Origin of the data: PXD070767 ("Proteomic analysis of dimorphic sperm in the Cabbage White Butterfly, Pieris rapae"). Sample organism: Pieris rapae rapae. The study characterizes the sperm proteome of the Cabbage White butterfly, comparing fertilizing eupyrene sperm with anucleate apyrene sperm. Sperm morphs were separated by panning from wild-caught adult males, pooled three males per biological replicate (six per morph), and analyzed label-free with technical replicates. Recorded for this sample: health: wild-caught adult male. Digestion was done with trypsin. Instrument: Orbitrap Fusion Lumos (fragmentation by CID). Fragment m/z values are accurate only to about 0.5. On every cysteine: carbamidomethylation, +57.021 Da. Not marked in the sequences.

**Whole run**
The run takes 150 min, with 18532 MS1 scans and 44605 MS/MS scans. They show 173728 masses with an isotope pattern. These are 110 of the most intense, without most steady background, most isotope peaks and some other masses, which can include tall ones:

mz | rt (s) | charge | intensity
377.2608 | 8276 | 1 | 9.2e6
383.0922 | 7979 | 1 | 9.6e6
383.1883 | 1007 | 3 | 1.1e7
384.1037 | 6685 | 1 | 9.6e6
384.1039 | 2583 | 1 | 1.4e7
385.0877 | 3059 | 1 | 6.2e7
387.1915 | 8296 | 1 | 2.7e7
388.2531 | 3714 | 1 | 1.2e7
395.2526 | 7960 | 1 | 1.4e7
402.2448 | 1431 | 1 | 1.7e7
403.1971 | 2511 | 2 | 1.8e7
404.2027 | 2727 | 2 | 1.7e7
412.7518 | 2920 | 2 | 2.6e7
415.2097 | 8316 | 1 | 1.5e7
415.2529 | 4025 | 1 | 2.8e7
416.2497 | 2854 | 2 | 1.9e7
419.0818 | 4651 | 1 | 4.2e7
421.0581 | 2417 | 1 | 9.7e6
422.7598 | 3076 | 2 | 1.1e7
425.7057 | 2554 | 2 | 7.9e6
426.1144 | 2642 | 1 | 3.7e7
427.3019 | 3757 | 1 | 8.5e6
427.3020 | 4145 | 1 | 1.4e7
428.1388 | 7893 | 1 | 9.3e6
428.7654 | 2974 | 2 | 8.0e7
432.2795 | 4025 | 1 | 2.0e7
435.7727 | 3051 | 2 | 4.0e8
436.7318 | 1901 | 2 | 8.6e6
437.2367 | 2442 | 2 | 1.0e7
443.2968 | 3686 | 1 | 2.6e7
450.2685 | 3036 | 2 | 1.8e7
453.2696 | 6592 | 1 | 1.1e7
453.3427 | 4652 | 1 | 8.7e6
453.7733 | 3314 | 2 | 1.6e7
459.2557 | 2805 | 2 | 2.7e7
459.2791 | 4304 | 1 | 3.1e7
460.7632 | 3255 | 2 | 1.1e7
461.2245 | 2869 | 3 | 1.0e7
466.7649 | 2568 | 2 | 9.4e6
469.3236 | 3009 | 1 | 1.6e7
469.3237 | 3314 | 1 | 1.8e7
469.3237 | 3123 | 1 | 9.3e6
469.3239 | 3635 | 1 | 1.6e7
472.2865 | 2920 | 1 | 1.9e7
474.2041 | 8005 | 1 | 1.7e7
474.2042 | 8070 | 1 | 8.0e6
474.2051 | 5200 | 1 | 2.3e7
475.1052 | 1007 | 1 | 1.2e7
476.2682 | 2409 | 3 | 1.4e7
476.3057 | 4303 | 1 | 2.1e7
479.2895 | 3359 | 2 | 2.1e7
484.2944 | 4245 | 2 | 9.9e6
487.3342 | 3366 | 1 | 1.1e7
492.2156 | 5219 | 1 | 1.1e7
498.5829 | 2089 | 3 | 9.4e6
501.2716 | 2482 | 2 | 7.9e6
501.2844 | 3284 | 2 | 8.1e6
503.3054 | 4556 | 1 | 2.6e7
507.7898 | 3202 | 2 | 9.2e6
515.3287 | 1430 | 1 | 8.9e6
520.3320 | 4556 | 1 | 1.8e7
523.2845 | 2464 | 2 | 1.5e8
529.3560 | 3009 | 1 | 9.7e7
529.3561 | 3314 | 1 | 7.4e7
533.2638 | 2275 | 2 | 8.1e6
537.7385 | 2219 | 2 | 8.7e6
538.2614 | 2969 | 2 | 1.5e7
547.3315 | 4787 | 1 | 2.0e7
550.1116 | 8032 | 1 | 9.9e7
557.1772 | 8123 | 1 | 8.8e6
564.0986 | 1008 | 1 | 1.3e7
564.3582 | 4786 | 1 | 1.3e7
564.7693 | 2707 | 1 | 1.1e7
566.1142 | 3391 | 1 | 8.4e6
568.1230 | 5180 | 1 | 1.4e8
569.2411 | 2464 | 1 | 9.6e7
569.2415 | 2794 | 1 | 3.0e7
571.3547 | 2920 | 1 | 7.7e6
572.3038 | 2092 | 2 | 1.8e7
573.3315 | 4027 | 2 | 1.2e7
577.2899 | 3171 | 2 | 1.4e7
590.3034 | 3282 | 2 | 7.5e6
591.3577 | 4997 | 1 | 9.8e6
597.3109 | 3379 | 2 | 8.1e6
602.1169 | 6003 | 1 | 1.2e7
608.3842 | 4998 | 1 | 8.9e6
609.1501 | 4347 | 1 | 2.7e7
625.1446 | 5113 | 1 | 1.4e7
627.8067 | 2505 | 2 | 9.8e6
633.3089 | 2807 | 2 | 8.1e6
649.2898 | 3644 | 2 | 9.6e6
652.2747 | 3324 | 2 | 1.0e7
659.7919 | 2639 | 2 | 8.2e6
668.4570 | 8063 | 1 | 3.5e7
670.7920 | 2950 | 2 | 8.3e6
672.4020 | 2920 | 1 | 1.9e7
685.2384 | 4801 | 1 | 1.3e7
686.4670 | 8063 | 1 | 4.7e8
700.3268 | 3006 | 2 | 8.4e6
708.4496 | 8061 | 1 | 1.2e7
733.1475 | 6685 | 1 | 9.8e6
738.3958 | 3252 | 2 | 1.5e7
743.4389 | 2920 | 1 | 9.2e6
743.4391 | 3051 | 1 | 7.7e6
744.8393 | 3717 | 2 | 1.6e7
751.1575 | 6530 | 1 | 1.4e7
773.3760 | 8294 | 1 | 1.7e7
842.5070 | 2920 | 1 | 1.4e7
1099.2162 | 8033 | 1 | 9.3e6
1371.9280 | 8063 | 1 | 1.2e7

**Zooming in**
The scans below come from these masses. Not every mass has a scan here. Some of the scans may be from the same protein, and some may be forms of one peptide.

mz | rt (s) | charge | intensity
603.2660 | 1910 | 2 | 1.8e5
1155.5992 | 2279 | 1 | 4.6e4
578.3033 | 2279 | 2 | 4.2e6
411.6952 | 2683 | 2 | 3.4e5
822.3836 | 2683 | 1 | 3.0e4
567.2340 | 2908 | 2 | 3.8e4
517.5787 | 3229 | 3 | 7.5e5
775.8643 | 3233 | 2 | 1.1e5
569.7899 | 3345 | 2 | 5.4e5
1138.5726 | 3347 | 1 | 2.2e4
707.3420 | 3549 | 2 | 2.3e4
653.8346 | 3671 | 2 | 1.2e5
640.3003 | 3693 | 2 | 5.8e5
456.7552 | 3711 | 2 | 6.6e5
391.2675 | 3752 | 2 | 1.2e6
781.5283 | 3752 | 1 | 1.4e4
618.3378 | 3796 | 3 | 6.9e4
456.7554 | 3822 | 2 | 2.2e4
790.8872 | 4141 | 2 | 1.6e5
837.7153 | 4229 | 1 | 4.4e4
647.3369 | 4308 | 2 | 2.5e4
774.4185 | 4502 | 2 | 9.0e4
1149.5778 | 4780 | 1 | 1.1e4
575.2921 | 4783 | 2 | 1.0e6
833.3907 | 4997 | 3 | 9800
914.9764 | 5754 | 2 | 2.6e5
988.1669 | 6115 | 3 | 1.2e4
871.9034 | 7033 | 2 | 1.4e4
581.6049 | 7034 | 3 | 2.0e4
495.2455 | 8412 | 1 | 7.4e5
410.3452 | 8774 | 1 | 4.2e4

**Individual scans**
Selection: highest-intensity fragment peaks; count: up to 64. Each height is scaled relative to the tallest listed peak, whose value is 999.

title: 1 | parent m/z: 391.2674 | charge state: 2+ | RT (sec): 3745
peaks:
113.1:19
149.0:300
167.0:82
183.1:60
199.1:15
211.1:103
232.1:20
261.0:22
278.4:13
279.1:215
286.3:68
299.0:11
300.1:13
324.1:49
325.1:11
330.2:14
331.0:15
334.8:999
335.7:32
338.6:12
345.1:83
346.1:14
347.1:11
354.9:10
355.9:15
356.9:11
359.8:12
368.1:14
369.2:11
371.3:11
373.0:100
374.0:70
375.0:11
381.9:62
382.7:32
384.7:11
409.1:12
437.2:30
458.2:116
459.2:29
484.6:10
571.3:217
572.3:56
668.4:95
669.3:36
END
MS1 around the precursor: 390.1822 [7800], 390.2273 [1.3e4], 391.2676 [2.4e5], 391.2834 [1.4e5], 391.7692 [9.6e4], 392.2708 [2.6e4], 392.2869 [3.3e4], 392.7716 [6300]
Proposed peptide: IPIIIGR (very strong)
From: a variant or close relative of Uncharacterized protein (PMACD_LOCUS12345, A0A821VU77, Pieris macdunnoughi)
Fragment annotation: [(183.1, "a2"), (211.1, "b2"), (286.3, "y5++"), (324.1, "b3"), (334.8, "y6++"), (345.1, "y3"), (437.2, "b4"), (458.2, "y4"), (459.2, "y4 isotope"), (571.3, "y5"), (572.3, "y5 isotope"), (668.4, "y6"), (669.3, "y6 isotope")]

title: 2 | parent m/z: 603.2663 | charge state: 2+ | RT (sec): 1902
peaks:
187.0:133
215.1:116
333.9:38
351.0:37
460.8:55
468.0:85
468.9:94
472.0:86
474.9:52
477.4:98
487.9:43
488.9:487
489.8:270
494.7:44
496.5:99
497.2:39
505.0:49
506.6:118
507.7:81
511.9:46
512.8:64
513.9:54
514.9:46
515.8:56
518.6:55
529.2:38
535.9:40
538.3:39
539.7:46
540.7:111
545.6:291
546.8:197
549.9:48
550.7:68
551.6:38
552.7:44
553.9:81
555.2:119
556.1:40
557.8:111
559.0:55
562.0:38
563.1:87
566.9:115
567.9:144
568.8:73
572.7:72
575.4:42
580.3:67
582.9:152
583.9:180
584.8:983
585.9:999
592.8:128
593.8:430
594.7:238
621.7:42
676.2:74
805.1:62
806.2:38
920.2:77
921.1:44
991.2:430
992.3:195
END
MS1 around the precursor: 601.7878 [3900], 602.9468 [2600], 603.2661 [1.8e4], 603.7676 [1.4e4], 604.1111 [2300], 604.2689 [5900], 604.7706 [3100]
Proposed peptide: TIADEENEER (strong)
From: H(+)-transporting two-sector ATPase (PIBRA_LOCUS1817, A0A9P0X4H3, Pieris brassicae)
Fragment annotation: [(187.0, "a2"), (215.1, "b2"), (496.5, "y8++"), (529.2, "y4-H2O"), (552.7, "y9++"), (593.8, "p-H2O++"), (676.2, "y5"), (920.2, "y7"), (921.1, "y7 isotope"), (991.2, "y8"), (992.3, "y8 isotope")]

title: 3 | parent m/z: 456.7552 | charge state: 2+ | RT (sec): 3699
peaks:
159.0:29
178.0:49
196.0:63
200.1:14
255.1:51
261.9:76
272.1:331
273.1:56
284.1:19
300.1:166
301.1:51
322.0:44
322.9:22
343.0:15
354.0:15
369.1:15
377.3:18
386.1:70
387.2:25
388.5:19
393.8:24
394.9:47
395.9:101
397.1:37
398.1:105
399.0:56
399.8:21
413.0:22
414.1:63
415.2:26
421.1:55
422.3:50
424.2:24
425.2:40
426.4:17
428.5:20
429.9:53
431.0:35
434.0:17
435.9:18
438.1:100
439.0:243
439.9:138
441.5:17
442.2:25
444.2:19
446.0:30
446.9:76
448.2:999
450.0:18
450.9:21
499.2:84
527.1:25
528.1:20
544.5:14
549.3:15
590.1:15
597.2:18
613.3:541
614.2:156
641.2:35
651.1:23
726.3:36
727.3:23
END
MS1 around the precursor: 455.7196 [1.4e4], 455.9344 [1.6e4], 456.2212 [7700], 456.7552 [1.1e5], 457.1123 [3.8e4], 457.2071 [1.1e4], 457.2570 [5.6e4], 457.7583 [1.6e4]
Proposed peptide: WLNLNPR (very strong)
From: Uncharacterized protein (PMACD_LOCUS12345, A0A821VU77, Pieris macdunnoughi)
Fragment annotation: [(255.1, "y2-NH3"), (272.1, "y2 or a2"), (300.1, "b2"), (414.1, "b3"), (499.2, "y4"), (613.3, "y5"), (614.2, "y5 isotope"), (641.2, "b5"), (726.3, "y6")]

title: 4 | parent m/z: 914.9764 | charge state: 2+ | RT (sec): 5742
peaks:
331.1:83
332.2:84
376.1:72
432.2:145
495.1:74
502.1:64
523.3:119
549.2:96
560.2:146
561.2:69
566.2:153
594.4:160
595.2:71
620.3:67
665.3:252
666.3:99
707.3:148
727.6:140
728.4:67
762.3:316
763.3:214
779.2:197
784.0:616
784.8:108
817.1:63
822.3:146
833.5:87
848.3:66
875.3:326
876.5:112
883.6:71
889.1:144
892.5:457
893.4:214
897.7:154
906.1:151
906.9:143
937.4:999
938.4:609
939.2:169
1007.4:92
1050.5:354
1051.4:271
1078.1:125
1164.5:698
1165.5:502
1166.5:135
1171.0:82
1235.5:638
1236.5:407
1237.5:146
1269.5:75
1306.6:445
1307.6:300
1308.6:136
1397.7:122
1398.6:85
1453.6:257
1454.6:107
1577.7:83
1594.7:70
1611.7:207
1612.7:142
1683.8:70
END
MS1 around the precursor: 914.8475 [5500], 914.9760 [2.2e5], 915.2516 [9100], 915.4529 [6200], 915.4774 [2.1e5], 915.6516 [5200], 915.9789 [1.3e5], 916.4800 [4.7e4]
Proposed peptide: YVLFAANIDDFQTIAK (very strong)
From: Uncharacterized protein (PIBRA_LOCUS9489, A0A9P0TJ53, Pieris brassicae)
Fragment annotation: [(331.1, "y3"), (376.1, "b3"), (432.2, "y4"), (495.1, "a4"), (523.3, "b4"), (560.2, "y5"), (561.2, "y5 isotope"), (566.2, "a5"), (594.4, "b5"), (595.2, "b5 isotope"), (665.3, "b6"), (666.3, "b6 isotope"), (707.3, "y6"), (727.6, "y13++"), (762.3, "b7-NH3"), (784.0, "y14++"), (822.3, "y7"), (833.5, "y15++"), (875.3, "b8-NH3"), (876.5, "b8-NH3 isotope"), (892.5, "b8"), (893.4, "b8 isotope"), (906.1, "p-H2O++"), (937.4, "y8"), (938.4, "y8 isotope"), (1007.4, "b9"), (1050.5, "y9"), (1051.4, "y9 isotope"), (1164.5, "y10"), (1165.5, "y10 isotope"), (1235.5, "y11"), (1236.5, "y11 isotope"), (1269.5, "b11"), (1306.6, "y12"), (1307.6, "y12 isotope"), (1397.7, "b12"), (1398.6, "b12 isotope"), (1453.6, "y13"), (1454.6, "y13 isotope"), (1594.7, "b14-NH3"), (1611.7, "b14"), (1612.7, "b14 isotope")]

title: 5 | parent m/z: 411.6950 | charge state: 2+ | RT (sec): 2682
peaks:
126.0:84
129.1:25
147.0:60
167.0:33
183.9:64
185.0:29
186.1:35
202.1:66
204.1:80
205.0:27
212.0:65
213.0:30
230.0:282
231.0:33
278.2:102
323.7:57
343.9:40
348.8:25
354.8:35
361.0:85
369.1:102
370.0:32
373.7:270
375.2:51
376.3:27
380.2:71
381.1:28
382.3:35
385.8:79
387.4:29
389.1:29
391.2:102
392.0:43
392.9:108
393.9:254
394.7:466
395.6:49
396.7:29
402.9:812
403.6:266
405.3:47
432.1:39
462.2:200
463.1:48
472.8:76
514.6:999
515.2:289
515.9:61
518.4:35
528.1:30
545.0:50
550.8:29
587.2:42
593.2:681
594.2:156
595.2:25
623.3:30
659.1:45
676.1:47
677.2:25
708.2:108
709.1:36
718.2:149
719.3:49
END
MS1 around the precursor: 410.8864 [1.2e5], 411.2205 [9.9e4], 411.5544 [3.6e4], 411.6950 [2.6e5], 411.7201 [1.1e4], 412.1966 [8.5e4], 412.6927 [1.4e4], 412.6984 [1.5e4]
Proposed peptide: NDMALMK (very strong)
From: Uncharacterized protein (PMACD_LOCUS12345, A0A821VU77, Pieris macdunnoughi)
Fragment annotation: [(147.0, "y1"), (202.1, "a2"), (212.0, "b2-H2O"), (230.0, "b2"), (278.2, "y2"), (343.9, "b3-NH3"), (361.0, "b3"), (391.2, "y3"), (402.9, "p-H2O++"), (403.6, "p-NH3++"), (432.1, "b4"), (462.2, "y4"), (463.1, "y4 isotope"), (528.1, "b5-NH3"), (593.2, "y5"), (594.2, "y5 isotope"), (659.1, "b6-NH3"), (676.1, "b6"), (677.2, "b6 isotope"), (708.2, "y6"), (709.1, "y6 isotope")]

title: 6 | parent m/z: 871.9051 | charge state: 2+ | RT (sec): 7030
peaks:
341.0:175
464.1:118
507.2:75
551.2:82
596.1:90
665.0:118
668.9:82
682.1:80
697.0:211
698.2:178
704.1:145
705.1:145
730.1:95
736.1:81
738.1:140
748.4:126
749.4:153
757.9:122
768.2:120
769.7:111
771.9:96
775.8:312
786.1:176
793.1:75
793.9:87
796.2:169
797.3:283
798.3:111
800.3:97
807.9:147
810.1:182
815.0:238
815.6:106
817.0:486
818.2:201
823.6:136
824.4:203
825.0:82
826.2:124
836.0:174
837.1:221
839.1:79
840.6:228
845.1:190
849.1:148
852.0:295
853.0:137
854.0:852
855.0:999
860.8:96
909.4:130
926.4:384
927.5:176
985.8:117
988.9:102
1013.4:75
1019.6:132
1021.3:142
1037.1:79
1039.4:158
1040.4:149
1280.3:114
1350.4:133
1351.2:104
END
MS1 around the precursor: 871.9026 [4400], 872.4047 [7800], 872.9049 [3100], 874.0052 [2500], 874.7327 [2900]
Proposed peptide: ADFEQLLEDMSAAFR (very strong)
From: H(+)-transporting two-sector ATPase (PIBRA_LOCUS1817, A0A9P0X4H3, Pieris brassicae)
Fragment annotation: [(464.1, "y4"), (551.2, "y5"), (682.1, "y6"), (704.1, "b6"), (797.3, "y7"), (798.3, "y7 isotope"), (800.3, "b7-NH3"), (926.4, "y8"), (927.5, "y8 isotope"), (1039.4, "y9"), (1350.4, "b12")]

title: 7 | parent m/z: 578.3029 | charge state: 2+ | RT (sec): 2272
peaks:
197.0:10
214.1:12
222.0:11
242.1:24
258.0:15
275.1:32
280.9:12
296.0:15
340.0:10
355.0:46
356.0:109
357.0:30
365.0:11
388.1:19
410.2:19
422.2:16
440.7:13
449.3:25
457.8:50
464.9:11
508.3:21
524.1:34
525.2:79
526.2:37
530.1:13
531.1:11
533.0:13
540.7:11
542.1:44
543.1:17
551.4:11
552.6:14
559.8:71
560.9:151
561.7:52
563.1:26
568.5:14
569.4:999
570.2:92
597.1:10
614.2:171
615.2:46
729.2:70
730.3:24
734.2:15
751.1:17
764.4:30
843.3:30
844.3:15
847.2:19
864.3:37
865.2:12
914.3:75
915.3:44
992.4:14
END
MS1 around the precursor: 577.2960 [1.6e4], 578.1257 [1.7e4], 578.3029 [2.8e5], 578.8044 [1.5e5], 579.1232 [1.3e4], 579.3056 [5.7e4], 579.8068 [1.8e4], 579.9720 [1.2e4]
Proposed peptide: QIANDPEIQK (very strong)
From: Uncharacterized protein (PIBRA_LOCUS9489, A0A9P0TJ53, Pieris brassicae)
Fragment annotation: [(242.1, "b2"), (275.1, "y2"), (356.0, "y6-H2O++"), (457.8, "y8++"), (524.1, "b5-H2O"), (525.2, "b5-NH3"), (526.2, "b5-NH3 isotope"), (542.1, "b5"), (543.1, "b5 isotope"), (569.4, "p-H2O++"), (614.2, "y5"), (615.2, "y5 isotope"), (729.2, "y6"), (730.3, "y6 isotope"), (843.3, "y7"), (844.3, "y7 isotope"), (864.3, "b8-NH3"), (865.2, "b8-NH3 isotope"), (914.3, "y8"), (915.3, "y8 isotope")]

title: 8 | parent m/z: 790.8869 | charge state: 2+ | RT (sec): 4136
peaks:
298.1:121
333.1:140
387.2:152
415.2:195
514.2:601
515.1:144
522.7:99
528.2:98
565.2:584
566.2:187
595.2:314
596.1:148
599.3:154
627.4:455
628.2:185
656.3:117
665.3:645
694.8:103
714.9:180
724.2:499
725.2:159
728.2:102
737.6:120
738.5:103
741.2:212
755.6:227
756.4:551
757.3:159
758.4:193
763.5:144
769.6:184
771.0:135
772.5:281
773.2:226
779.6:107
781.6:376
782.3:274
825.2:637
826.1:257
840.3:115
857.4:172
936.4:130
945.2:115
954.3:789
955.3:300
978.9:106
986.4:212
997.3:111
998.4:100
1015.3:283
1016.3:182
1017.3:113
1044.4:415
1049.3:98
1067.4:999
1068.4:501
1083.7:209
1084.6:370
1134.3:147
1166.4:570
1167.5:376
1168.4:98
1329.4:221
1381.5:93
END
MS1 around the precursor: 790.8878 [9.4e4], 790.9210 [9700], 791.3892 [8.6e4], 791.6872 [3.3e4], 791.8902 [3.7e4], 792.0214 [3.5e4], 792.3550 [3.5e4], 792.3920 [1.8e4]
Proposed peptide: VTDVVLETEFDGEK (very strong)
From: H(+)-transporting two-sector ATPase (PIBRA_LOCUS1817, A0A9P0X4H3, Pieris brassicae)
Fragment annotation: [(298.1, "b3-H2O"), (333.1, "y3"), (387.2, "a4"), (415.2, "b4"), (514.2, "b5"), (515.1, "b5 isotope"), (595.2, "y5"), (596.1, "y5 isotope"), (599.3, "a6"), (627.4, "b6"), (628.2, "b6 isotope"), (724.2, "y6"), (725.2, "y6 isotope"), (741.2, "y13++"), (756.4, "b7"), (757.3, "b7 isotope"), (781.6, "p-H2O++"), (825.2, "y7"), (826.1, "y7 isotope"), (857.4, "b8"), (954.3, "y8"), (955.3, "y8 isotope"), (986.4, "b9"), (1067.4, "y9"), (1068.4, "y9 isotope"), (1166.4, "y10"), (1167.5, "y10 isotope")]

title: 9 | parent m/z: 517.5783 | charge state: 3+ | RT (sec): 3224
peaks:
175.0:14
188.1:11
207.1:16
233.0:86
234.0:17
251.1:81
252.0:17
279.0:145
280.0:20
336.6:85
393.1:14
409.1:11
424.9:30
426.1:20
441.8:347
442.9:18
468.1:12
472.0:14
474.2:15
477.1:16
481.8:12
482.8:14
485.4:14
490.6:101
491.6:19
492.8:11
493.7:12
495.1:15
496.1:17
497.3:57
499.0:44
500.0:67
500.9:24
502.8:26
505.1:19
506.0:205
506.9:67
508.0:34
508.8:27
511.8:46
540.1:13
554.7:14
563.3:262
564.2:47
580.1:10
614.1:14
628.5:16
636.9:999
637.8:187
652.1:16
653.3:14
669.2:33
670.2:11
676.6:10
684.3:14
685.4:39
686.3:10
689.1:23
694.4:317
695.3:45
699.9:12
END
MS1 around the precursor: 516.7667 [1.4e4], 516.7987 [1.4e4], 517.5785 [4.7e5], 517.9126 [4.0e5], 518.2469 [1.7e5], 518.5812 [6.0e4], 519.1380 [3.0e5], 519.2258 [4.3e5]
Proposed peptide: YDFNEPIPERDR (very strong)
From: Uncharacterized protein (PIBRA_LOCUS9489, A0A9P0TJ53, Pieris brassicae)
Fragment annotation: [(251.1, "a2"), (279.0, "b2"), (336.6, "y5++"), (441.8, "y7++"), (497.3, "y8-H2O++"), (506.0, "y8++"), (511.8, "p-H2O+++"), (563.3, "y9++"), (636.9, "y10++"), (669.2, "b5"), (670.2, "b5 isotope"), (685.4, "y11-H2O++"), (689.1, "b11++"), (694.4, "y11++")]

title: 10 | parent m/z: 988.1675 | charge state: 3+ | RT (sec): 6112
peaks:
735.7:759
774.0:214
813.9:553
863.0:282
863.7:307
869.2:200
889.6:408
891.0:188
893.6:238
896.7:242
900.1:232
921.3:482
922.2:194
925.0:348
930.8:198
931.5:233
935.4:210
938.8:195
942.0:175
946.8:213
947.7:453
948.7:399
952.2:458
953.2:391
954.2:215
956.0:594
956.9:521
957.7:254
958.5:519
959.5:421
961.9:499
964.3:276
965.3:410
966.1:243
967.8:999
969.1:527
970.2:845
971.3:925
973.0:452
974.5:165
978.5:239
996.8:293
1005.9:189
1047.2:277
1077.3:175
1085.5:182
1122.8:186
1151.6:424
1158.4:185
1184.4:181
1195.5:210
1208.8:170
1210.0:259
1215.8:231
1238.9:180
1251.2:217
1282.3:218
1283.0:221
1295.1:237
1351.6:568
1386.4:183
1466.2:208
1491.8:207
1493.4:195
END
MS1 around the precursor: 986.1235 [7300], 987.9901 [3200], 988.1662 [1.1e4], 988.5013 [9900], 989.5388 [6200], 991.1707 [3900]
Proposed peptide: FIDGLDEYVADVRPPGPLAASAFLSGER (strong)
From: Glycogen debranching enzyme (PIBRA_LOCUS3168, A0A9P0T9H7, Pieris brassicae)
Fragment annotation: [(735.7, "y15++"), (813.9, "y16++"), (863.0, "y17++"), (935.4, "b8-H2O"), (956.0, "y19++"), (1005.9, "y20++"), (1151.6, "y22++"), (1351.6, "y26++")]

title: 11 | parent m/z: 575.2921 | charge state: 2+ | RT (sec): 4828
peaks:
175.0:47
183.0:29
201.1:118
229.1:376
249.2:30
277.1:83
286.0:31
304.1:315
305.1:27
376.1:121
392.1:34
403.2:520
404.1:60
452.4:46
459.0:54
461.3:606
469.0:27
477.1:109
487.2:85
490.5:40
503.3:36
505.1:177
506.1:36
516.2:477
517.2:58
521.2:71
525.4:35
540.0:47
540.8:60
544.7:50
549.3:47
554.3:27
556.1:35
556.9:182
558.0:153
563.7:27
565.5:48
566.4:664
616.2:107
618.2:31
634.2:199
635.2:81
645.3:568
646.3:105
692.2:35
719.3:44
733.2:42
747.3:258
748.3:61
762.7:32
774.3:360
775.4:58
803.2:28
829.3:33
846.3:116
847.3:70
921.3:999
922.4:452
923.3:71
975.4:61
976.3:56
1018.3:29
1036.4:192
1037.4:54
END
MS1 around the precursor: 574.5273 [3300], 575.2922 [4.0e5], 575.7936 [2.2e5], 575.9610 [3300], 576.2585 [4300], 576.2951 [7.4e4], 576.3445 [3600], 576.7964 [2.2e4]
Proposed peptide: IDFEELVER (very strong)
From: a variant or close relative of Uncharacterized protein (PIBRA_LOCUS9489, A0A9P0TJ53, Pieris brassicae)
Fragment annotation: [(175.0, "y1"), (201.1, "a2"), (229.1, "b2"), (286.0, "y2-H2O"), (304.1, "y2"), (376.1, "b3"), (403.2, "y3"), (404.1, "y3 isotope"), (461.3, "y7++"), (487.2, "b4-H2O"), (505.1, "b4"), (506.1, "b4 isotope"), (516.2, "y4"), (517.2, "y4 isotope"), (566.4, "p-H2O++"), (616.2, "b5-H2O"), (634.2, "b5"), (635.2, "b5 isotope"), (645.3, "y5"), (646.3, "y5 isotope"), (747.3, "b6"), (748.3, "b6 isotope"), (774.3, "y6"), (775.4, "y6 isotope"), (846.3, "b7"), (847.3, "b7 isotope"), (921.3, "y7"), (922.4, "y7 isotope"), (975.4, "b8"), (1018.3, "y8-H2O"), (1036.4, "y8"), (1037.4, "y8 isotope")]

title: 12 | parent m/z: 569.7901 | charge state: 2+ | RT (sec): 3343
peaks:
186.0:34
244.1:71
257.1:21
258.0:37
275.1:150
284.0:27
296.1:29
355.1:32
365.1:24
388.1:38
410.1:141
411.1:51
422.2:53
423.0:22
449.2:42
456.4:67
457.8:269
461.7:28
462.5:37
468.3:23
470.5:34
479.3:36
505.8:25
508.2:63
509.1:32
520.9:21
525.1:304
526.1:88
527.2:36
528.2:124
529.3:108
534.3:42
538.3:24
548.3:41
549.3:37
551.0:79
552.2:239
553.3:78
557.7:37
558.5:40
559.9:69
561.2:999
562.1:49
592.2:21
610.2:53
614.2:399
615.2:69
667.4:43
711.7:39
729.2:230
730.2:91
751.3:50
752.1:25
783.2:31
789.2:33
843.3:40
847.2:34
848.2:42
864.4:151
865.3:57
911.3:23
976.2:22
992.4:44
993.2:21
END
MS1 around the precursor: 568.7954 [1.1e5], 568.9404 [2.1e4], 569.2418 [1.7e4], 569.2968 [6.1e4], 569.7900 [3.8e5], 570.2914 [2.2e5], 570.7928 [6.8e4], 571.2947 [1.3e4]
Compared with scan 7, this peptide measures about 17.03 Da lighter. Recurring here: scan 7's y2, y5, y6, y7 and y8++. Moved by the same mass: scan 7's b5 to 525.1.
Proposed peptide: (pyro)-QIANDPEIQK (very strong)
From: Uncharacterized protein (PIBRA_LOCUS9489, A0A9P0TJ53, Pieris brassicae)
Fragment annotation: [(257.1, "y2-H2O"), (275.1, "y2"), (296.1, "b3"), (388.1, "y3"), (410.1, "b4"), (411.1, "b4 isotope"), (422.2, "y7++"), (457.8, "y8++"), (508.2, "b5-NH3"), (525.1, "b5"), (526.1, "b5 isotope"), (614.2, "y5"), (615.2, "y5 isotope"), (729.2, "y6"), (730.2, "y6 isotope"), (751.3, "b7"), (843.3, "y7"), (847.2, "b8-NH3"), (864.4, "b8"), (865.3, "b8 isotope"), (992.4, "b9"), (993.2, "b9 isotope")]

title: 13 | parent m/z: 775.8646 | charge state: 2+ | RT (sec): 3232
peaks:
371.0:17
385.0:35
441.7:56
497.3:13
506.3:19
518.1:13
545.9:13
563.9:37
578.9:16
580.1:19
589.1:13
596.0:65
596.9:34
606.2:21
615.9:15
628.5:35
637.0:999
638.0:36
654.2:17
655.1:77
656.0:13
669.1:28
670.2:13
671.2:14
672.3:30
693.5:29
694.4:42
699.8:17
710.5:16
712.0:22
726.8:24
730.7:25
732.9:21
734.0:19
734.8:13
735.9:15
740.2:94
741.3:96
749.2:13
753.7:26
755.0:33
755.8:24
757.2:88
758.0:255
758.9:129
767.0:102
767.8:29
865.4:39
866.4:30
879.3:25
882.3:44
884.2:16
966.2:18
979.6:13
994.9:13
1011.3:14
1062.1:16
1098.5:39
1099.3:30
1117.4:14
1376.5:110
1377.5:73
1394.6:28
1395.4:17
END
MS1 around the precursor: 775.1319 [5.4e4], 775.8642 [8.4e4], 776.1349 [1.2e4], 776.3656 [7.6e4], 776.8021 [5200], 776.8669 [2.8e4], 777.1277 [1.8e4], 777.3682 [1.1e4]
The same neutral mass as scan 9, in a different charge state and at about the same time. Shared peaks include scan 9's b5, y7++, y10++ and y11++.
Proposed peptide: YDFNEPIPERDR (strong)
From: Uncharacterized protein (PIBRA_LOCUS9489, A0A9P0TJ53, Pieris brassicae)
Fragment annotation: [(441.7, "y7++"), (637.0, "y10++"), (655.1, "y5-NH3"), (656.0, "y5-NH3 isotope"), (669.1, "b5"), (670.2, "b5 isotope"), (672.3, "y5"), (694.4, "y11++"), (767.0, "p-H2O++"), (865.4, "y7-NH3"), (879.3, "b7"), (882.3, "y7"), (1376.5, "b11"), (1377.5, "b11 isotope")]

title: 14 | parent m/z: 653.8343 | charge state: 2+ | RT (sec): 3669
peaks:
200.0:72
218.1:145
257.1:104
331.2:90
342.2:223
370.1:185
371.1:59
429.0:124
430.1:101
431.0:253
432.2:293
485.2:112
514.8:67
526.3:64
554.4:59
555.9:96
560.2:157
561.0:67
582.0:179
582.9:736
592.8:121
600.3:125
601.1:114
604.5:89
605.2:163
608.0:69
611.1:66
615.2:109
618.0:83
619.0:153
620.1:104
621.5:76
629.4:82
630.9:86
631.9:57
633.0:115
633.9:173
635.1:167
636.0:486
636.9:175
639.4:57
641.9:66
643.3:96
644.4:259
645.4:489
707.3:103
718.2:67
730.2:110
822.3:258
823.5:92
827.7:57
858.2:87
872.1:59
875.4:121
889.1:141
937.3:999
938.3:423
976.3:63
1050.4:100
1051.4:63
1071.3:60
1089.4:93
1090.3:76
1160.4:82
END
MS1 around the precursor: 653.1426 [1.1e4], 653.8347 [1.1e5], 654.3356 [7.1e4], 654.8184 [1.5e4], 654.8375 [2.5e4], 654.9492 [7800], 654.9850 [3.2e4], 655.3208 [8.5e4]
Against scan 4, this peptide measures about 522.28 Da lighter. Recurring here: scan 4's y3, y4, y5, y6, y7, y8 and y9. Moved by the same mass: scan 4's b8 to 370.1 (b4 here), b9 to 485.2 (b5 here), b12 to 875.4 (b8 here), b14 to 1089.4 (b10 here).
Proposed peptide: AANIDDFQTIAK (very strong)
From: Uncharacterized protein (PIBRA_LOCUS9489, A0A9P0TJ53, Pieris brassicae)
Fragment annotation: [(200.0, "y2-H2O"), (218.1, "y2"), (257.1, "b3"), (331.2, "y3"), (342.2, "a4"), (370.1, "b4"), (371.1, "b4 isotope"), (432.2, "y4"), (485.2, "b5"), (560.2, "y5"), (561.0, "y5 isotope"), (582.0, "b6-H2O"), (582.9, "y10++"), (600.3, "b6"), (707.3, "y6"), (730.2, "b7-NH3"), (822.3, "y7"), (858.2, "b8-NH3"), (875.4, "b8"), (937.3, "y8"), (938.3, "y8 isotope"), (976.3, "b9"), (1050.4, "y9"), (1051.4, "y9 isotope"), (1071.3, "b10-H2O"), (1089.4, "b10"), (1090.3, "b10 isotope"), (1160.4, "b11")]

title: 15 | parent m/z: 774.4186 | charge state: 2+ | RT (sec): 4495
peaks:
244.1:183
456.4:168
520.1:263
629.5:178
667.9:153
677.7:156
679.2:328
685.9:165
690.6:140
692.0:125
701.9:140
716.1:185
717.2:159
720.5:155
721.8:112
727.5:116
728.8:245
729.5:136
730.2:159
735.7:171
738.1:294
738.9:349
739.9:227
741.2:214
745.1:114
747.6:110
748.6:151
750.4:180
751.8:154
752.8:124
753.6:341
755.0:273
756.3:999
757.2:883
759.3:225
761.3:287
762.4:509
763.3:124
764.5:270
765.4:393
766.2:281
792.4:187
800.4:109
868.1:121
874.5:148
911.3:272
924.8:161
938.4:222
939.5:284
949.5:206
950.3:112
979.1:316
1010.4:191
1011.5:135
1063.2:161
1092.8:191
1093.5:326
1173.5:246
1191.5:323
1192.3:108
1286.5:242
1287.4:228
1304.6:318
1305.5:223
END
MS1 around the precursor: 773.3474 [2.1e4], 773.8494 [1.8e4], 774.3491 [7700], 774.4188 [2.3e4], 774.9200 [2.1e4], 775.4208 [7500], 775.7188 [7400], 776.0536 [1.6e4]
Proposed peptide: EINELTQSIYIPK (very strong)
From: H(+)-transporting two-sector ATPase (PIBRA_LOCUS1817, A0A9P0X4H3, Pieris brassicae)
Fragment annotation: [(244.1, "y2"), (520.1, "y4"), (720.5, "y6"), (765.4, "p-H2O++"), (949.5, "y8"), (950.3, "y8 isotope"), (1010.4, "b9-H2O"), (1011.5, "b9-H2O isotope"), (1173.5, "b10-H2O or y10-H2O"), (1191.5, "y10 or b10"), (1286.5, "b11-H2O"), (1287.4, "b11-H2O isotope"), (1304.6, "b11")]

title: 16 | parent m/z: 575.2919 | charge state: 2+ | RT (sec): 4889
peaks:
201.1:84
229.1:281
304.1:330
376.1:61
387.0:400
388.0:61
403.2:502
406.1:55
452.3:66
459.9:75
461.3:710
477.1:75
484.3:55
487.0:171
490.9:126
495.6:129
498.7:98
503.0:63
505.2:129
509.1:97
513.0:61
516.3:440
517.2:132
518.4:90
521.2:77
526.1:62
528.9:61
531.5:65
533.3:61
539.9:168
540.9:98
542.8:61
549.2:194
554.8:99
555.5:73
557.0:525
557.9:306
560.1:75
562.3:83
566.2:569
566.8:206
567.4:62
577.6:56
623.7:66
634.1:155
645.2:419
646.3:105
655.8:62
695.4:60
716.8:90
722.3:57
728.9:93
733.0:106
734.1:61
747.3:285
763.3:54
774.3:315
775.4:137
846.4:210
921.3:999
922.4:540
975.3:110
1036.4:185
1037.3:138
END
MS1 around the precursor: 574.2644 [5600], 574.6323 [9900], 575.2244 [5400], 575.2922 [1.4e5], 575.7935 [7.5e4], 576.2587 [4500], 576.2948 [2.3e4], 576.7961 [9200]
Same precursor as scan 11. Recurring here: scan 11's y2, y3, y4, y5, y6, y7, y7++ and y8.
Proposed peptide: IDFEELVER (very strong)
From: a variant or close relative of Uncharacterized protein (PIBRA_LOCUS9489, A0A9P0TJ53, Pieris brassicae)
Fragment annotation: [(201.1, "a2"), (229.1, "b2"), (304.1, "y2"), (376.1, "b3"), (403.2, "y3"), (461.3, "y7++"), (477.1, "a4"), (505.2, "b4"), (516.3, "y4"), (517.2, "y4 isotope"), (566.2, "p-H2O++"), (634.1, "b5"), (645.2, "y5"), (646.3, "y5 isotope"), (747.3, "b6"), (774.3, "y6"), (775.4, "y6 isotope"), (846.4, "b7"), (921.3, "y7"), (922.4, "y7 isotope"), (975.3, "b8"), (1036.4, "y8"), (1037.3, "y8 isotope")]

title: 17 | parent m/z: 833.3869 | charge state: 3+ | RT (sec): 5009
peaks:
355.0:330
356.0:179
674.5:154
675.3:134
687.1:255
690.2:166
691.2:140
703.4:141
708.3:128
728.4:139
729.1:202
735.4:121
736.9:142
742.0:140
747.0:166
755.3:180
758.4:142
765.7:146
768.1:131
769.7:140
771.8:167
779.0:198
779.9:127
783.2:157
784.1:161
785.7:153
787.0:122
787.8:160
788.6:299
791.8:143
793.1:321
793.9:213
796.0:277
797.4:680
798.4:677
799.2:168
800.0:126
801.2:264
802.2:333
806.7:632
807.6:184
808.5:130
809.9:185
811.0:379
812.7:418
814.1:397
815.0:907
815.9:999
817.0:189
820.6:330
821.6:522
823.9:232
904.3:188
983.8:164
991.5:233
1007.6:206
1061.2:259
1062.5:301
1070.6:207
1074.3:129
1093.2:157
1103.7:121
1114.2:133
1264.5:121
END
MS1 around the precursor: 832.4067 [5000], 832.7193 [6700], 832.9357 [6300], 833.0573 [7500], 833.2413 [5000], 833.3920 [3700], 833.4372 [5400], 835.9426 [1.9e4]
Proposed peptide: none found

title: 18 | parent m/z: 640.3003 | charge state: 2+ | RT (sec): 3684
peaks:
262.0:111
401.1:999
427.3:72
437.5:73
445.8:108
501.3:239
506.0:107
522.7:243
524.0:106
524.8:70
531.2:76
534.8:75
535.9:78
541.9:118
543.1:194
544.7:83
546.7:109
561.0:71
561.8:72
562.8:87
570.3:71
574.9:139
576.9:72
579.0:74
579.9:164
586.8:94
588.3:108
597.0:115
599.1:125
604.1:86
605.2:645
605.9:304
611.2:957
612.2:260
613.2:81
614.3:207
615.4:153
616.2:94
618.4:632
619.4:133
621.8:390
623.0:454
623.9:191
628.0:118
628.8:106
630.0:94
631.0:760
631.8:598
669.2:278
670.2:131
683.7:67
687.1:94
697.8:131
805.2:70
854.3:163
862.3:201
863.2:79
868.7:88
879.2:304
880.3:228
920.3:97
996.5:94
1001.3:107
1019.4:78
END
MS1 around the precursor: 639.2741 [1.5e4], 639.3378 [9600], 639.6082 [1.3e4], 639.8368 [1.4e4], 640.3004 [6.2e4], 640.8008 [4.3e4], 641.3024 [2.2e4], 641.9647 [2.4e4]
Compared with scan 13, the neutral mass is about 271.13 Da lighter. Shared peaks include scan 13's b5 and b7. Moved by the same mass, divided by the ion's charge: that scan's y5 to 401.1 (y3 here), y7 to 611.2 (y5 here), y10++ to 501.3 (y8++ here).
Proposed peptide: YDFNEPIPER (strong)
From: Uncharacterized protein (PIBRA_LOCUS9489, A0A9P0TJ53, Pieris brassicae)
Fragment annotation: [(401.1, "y3"), (501.3, "y8++"), (611.2, "y5"), (612.2, "y5 isotope"), (631.0, "p-H2O++"), (669.2, "b5"), (670.2, "b5 isotope"), (854.3, "y7"), (862.3, "b7-NH3"), (863.2, "b7-NH3 isotope"), (879.2, "b7"), (1001.3, "y8")]

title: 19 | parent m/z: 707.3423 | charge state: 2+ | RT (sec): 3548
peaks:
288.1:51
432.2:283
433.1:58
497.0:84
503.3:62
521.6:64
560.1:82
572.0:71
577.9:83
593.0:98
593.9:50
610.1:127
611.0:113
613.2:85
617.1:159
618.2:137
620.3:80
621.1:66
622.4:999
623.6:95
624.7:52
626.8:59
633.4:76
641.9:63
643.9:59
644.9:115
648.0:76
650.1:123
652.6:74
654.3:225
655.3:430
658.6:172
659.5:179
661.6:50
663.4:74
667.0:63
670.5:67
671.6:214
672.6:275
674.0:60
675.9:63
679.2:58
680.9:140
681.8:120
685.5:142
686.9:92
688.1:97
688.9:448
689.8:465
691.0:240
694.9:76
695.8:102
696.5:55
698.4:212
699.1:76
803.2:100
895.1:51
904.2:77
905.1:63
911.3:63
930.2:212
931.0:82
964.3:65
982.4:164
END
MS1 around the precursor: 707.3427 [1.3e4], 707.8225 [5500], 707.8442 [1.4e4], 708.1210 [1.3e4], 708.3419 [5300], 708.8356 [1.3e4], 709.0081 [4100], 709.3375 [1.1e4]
Proposed peptide: GLPELTDAGGAPCR (very strong)
From: Glycogen debranching enzyme (PIBRA_LOCUS3168, A0A9P0T9H7, Pieris brassicae)
Fragment annotation: [(432.2, "y3"), (433.1, "y3 isotope"), (503.3, "y4"), (560.1, "y5"), (617.1, "y6"), (622.4, "y12++"), (688.1, "y7"), (698.4, "p-H2O++"), (803.2, "y8"), (904.2, "y9"), (911.3, "b10"), (964.3, "b11-H2O"), (982.4, "b11")]

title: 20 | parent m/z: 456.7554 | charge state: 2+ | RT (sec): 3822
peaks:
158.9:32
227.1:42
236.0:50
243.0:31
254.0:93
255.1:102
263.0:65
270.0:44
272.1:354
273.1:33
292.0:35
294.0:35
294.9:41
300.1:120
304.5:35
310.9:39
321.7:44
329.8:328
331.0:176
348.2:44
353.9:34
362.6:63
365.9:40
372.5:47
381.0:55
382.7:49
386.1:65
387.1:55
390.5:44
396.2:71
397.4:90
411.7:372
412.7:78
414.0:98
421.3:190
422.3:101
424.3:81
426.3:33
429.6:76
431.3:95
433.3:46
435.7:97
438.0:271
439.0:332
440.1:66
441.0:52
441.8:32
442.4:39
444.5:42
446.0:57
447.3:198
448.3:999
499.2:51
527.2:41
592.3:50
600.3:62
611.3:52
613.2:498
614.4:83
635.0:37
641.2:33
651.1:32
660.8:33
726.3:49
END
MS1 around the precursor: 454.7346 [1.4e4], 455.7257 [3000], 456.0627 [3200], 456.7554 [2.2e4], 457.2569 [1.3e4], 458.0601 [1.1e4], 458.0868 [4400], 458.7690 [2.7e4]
Same precursor as scan 3, but 2 min later. Recurring here: scan 3's b2, b3, b5, y5 and y6.
Proposed peptide: WLNLNPR (strong)
From: Uncharacterized protein (PMACD_LOCUS12345, A0A821VU77, Pieris macdunnoughi)
Fragment annotation: [(254.0, "y2-H2O"), (255.1, "y2-NH3"), (272.1, "y2 or a2"), (300.1, "b2"), (396.2, "b3-H2O"), (414.0, "b3"), (527.2, "b4"), (613.2, "y5"), (614.4, "y5 isotope"), (641.2, "b5"), (726.3, "y6")]

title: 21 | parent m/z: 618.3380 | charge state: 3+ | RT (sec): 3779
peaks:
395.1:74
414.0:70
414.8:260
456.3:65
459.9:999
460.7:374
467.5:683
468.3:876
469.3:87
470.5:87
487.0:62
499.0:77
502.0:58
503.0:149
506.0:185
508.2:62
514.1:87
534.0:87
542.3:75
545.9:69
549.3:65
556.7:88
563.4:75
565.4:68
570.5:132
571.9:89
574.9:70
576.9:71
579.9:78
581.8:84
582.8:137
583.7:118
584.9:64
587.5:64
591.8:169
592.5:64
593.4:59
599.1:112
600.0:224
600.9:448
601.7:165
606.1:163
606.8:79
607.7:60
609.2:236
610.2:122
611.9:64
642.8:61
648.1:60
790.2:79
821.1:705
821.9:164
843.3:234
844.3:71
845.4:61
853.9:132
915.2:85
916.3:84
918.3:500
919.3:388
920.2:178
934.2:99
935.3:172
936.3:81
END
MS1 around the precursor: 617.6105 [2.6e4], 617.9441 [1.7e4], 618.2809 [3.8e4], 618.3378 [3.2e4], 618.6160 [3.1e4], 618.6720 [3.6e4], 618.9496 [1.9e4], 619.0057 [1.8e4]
Proposed peptide: VIDELKQIANDPEIQK (strong)
From: Uncharacterized protein (PIBRA_LOCUS9489, A0A9P0TJ53, Pieris brassicae)
Fragment annotation: [(470.5, "b8++"), (506.0, "b9++"), (514.1, "y9++"), (570.5, "b5"), (821.1, "y14++"), (843.3, "y7"), (844.3, "y7 isotope"), (853.9, "b15++")]

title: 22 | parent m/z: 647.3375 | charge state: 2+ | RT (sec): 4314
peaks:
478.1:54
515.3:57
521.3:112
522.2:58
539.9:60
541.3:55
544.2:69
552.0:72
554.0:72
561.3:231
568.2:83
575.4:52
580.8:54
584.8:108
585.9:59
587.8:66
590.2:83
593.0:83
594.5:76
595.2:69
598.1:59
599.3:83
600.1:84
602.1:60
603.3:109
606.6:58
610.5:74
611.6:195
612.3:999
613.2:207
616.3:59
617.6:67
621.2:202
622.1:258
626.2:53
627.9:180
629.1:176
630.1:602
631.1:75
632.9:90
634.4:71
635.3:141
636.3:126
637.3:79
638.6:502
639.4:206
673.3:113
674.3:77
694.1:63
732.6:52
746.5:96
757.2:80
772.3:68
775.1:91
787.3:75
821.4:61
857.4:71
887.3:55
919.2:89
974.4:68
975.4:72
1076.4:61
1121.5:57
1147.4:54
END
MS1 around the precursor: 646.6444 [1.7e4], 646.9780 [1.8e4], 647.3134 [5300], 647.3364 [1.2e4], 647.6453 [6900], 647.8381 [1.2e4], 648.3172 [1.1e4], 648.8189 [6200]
Proposed peptide: ATFSDVENLVAK (very strong)
From: a variant or close relative of Glycogen debranching enzyme (PIBRA_LOCUS3168, A0A9P0T9H7, Pieris brassicae)
Fragment annotation: [(561.3, "y10++"), (603.3, "b6-H2O"), (621.2, "b6"), (638.6, "p-H2O++"), (673.3, "y6"), (772.3, "y7"), (974.4, "y9"), (1121.5, "y10")]

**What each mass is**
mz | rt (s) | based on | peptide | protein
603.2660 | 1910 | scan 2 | TIADEENEER | H(+)-transporting two-sector ATPase (A0A9P0X4H3)
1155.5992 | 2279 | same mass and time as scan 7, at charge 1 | QIANDPEIQK | Uncharacterized protein (A0A9P0TJ53)
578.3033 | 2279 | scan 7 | QIANDPEIQK | Uncharacterized protein (A0A9P0TJ53)
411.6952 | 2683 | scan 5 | NDMALMK | Uncharacterized protein (A0A821VU77)
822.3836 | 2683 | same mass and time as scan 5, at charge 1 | NDMALMK | Uncharacterized protein (A0A821VU77)
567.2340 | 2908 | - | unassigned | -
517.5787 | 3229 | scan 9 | YDFNEPIPERDR | Uncharacterized protein (A0A9P0TJ53)
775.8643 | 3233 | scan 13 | YDFNEPIPERDR | Uncharacterized protein (A0A9P0TJ53)
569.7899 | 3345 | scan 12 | (pyro)-QIANDPEIQK | Uncharacterized protein (A0A9P0TJ53)
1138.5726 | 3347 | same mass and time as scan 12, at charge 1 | (pyro)-QIANDPEIQK | Uncharacterized protein (A0A9P0TJ53)
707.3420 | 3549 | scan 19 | GLPELTDAGGAPCR | Glycogen debranching enzyme (A0A9P0T9H7)
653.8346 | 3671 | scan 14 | AANIDDFQTIAK | Uncharacterized protein (A0A9P0TJ53)
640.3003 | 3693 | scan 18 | YDFNEPIPER | Uncharacterized protein (A0A9P0TJ53)
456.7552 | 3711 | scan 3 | WLNLNPR | Uncharacterized protein (A0A821VU77)
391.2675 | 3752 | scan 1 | IPIIIGR | a variant or close relative of Uncharacterized protein (A0A821VU77)
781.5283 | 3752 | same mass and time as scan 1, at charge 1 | IPIIIGR | a variant or close relative of Uncharacterized protein (A0A821VU77)
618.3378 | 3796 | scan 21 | VIDELKQIANDPEIQK | Uncharacterized protein (A0A9P0TJ53)
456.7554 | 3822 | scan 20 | WLNLNPR | Uncharacterized protein (A0A821VU77)
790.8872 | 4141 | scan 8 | VTDVVLETEFDGEK | H(+)-transporting two-sector ATPase (A0A9P0X4H3)
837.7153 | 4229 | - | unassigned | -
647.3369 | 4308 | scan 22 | ATFSDVENLVAK | a variant or close relative of Glycogen debranching enzyme (A0A9P0T9H7)
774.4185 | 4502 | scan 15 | EINELTQSIYIPK | H(+)-transporting two-sector ATPase (A0A9P0X4H3)
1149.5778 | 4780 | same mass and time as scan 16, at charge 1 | IDFEELVER | a variant or close relative of Uncharacterized protein (A0A9P0TJ53)
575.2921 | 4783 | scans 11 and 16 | IDFEELVER | a variant or close relative of Uncharacterized protein (A0A9P0TJ53)
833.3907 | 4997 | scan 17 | unassigned | -
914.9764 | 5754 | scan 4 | YVLFAANIDDFQTIAK | Uncharacterized protein (A0A9P0TJ53)
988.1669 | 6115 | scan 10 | FIDGLDEYVADVRPPGPLAASAFLSGER | Glycogen debranching enzyme (A0A9P0T9H7)
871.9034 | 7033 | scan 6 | ADFEQLLEDMSAAFR | H(+)-transporting two-sector ATPase (A0A9P0X4H3)
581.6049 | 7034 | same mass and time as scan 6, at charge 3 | ADFEQLLEDMSAAFR | H(+)-transporting two-sector ATPase (A0A9P0X4H3)
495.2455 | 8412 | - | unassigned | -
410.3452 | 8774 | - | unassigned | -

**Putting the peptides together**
- Scans 1, 3, 5 and 20: 3 peptides of Uncharacterized protein (PMACD_LOCUS12345, A0A821VU77, Pieris macdunnoughi) or of its close relatives.
- Scans 2, 6, 8 and 15: 4 peptides of H(+)-transporting two-sector ATPase (PIBRA_LOCUS1817, A0A9P0X4H3, Pieris brassicae). These scans cover residues 62-71, 162-174, 240-253 and 652-666 of its 670 residues.
- Scans 4, 7, 9, 11, 12, 13, 14, 16, 18 and 21: 7 peptides of Uncharacterized protein (PIBRA_LOCUS9489, A0A9P0TJ53, Pieris brassicae) or of its close relatives.
- Scans 10, 19 and 22: 3 peptides of Glycogen debranching enzyme (PIBRA_LOCUS3168, A0A9P0T9H7, Pieris brassicae) or of its close relatives.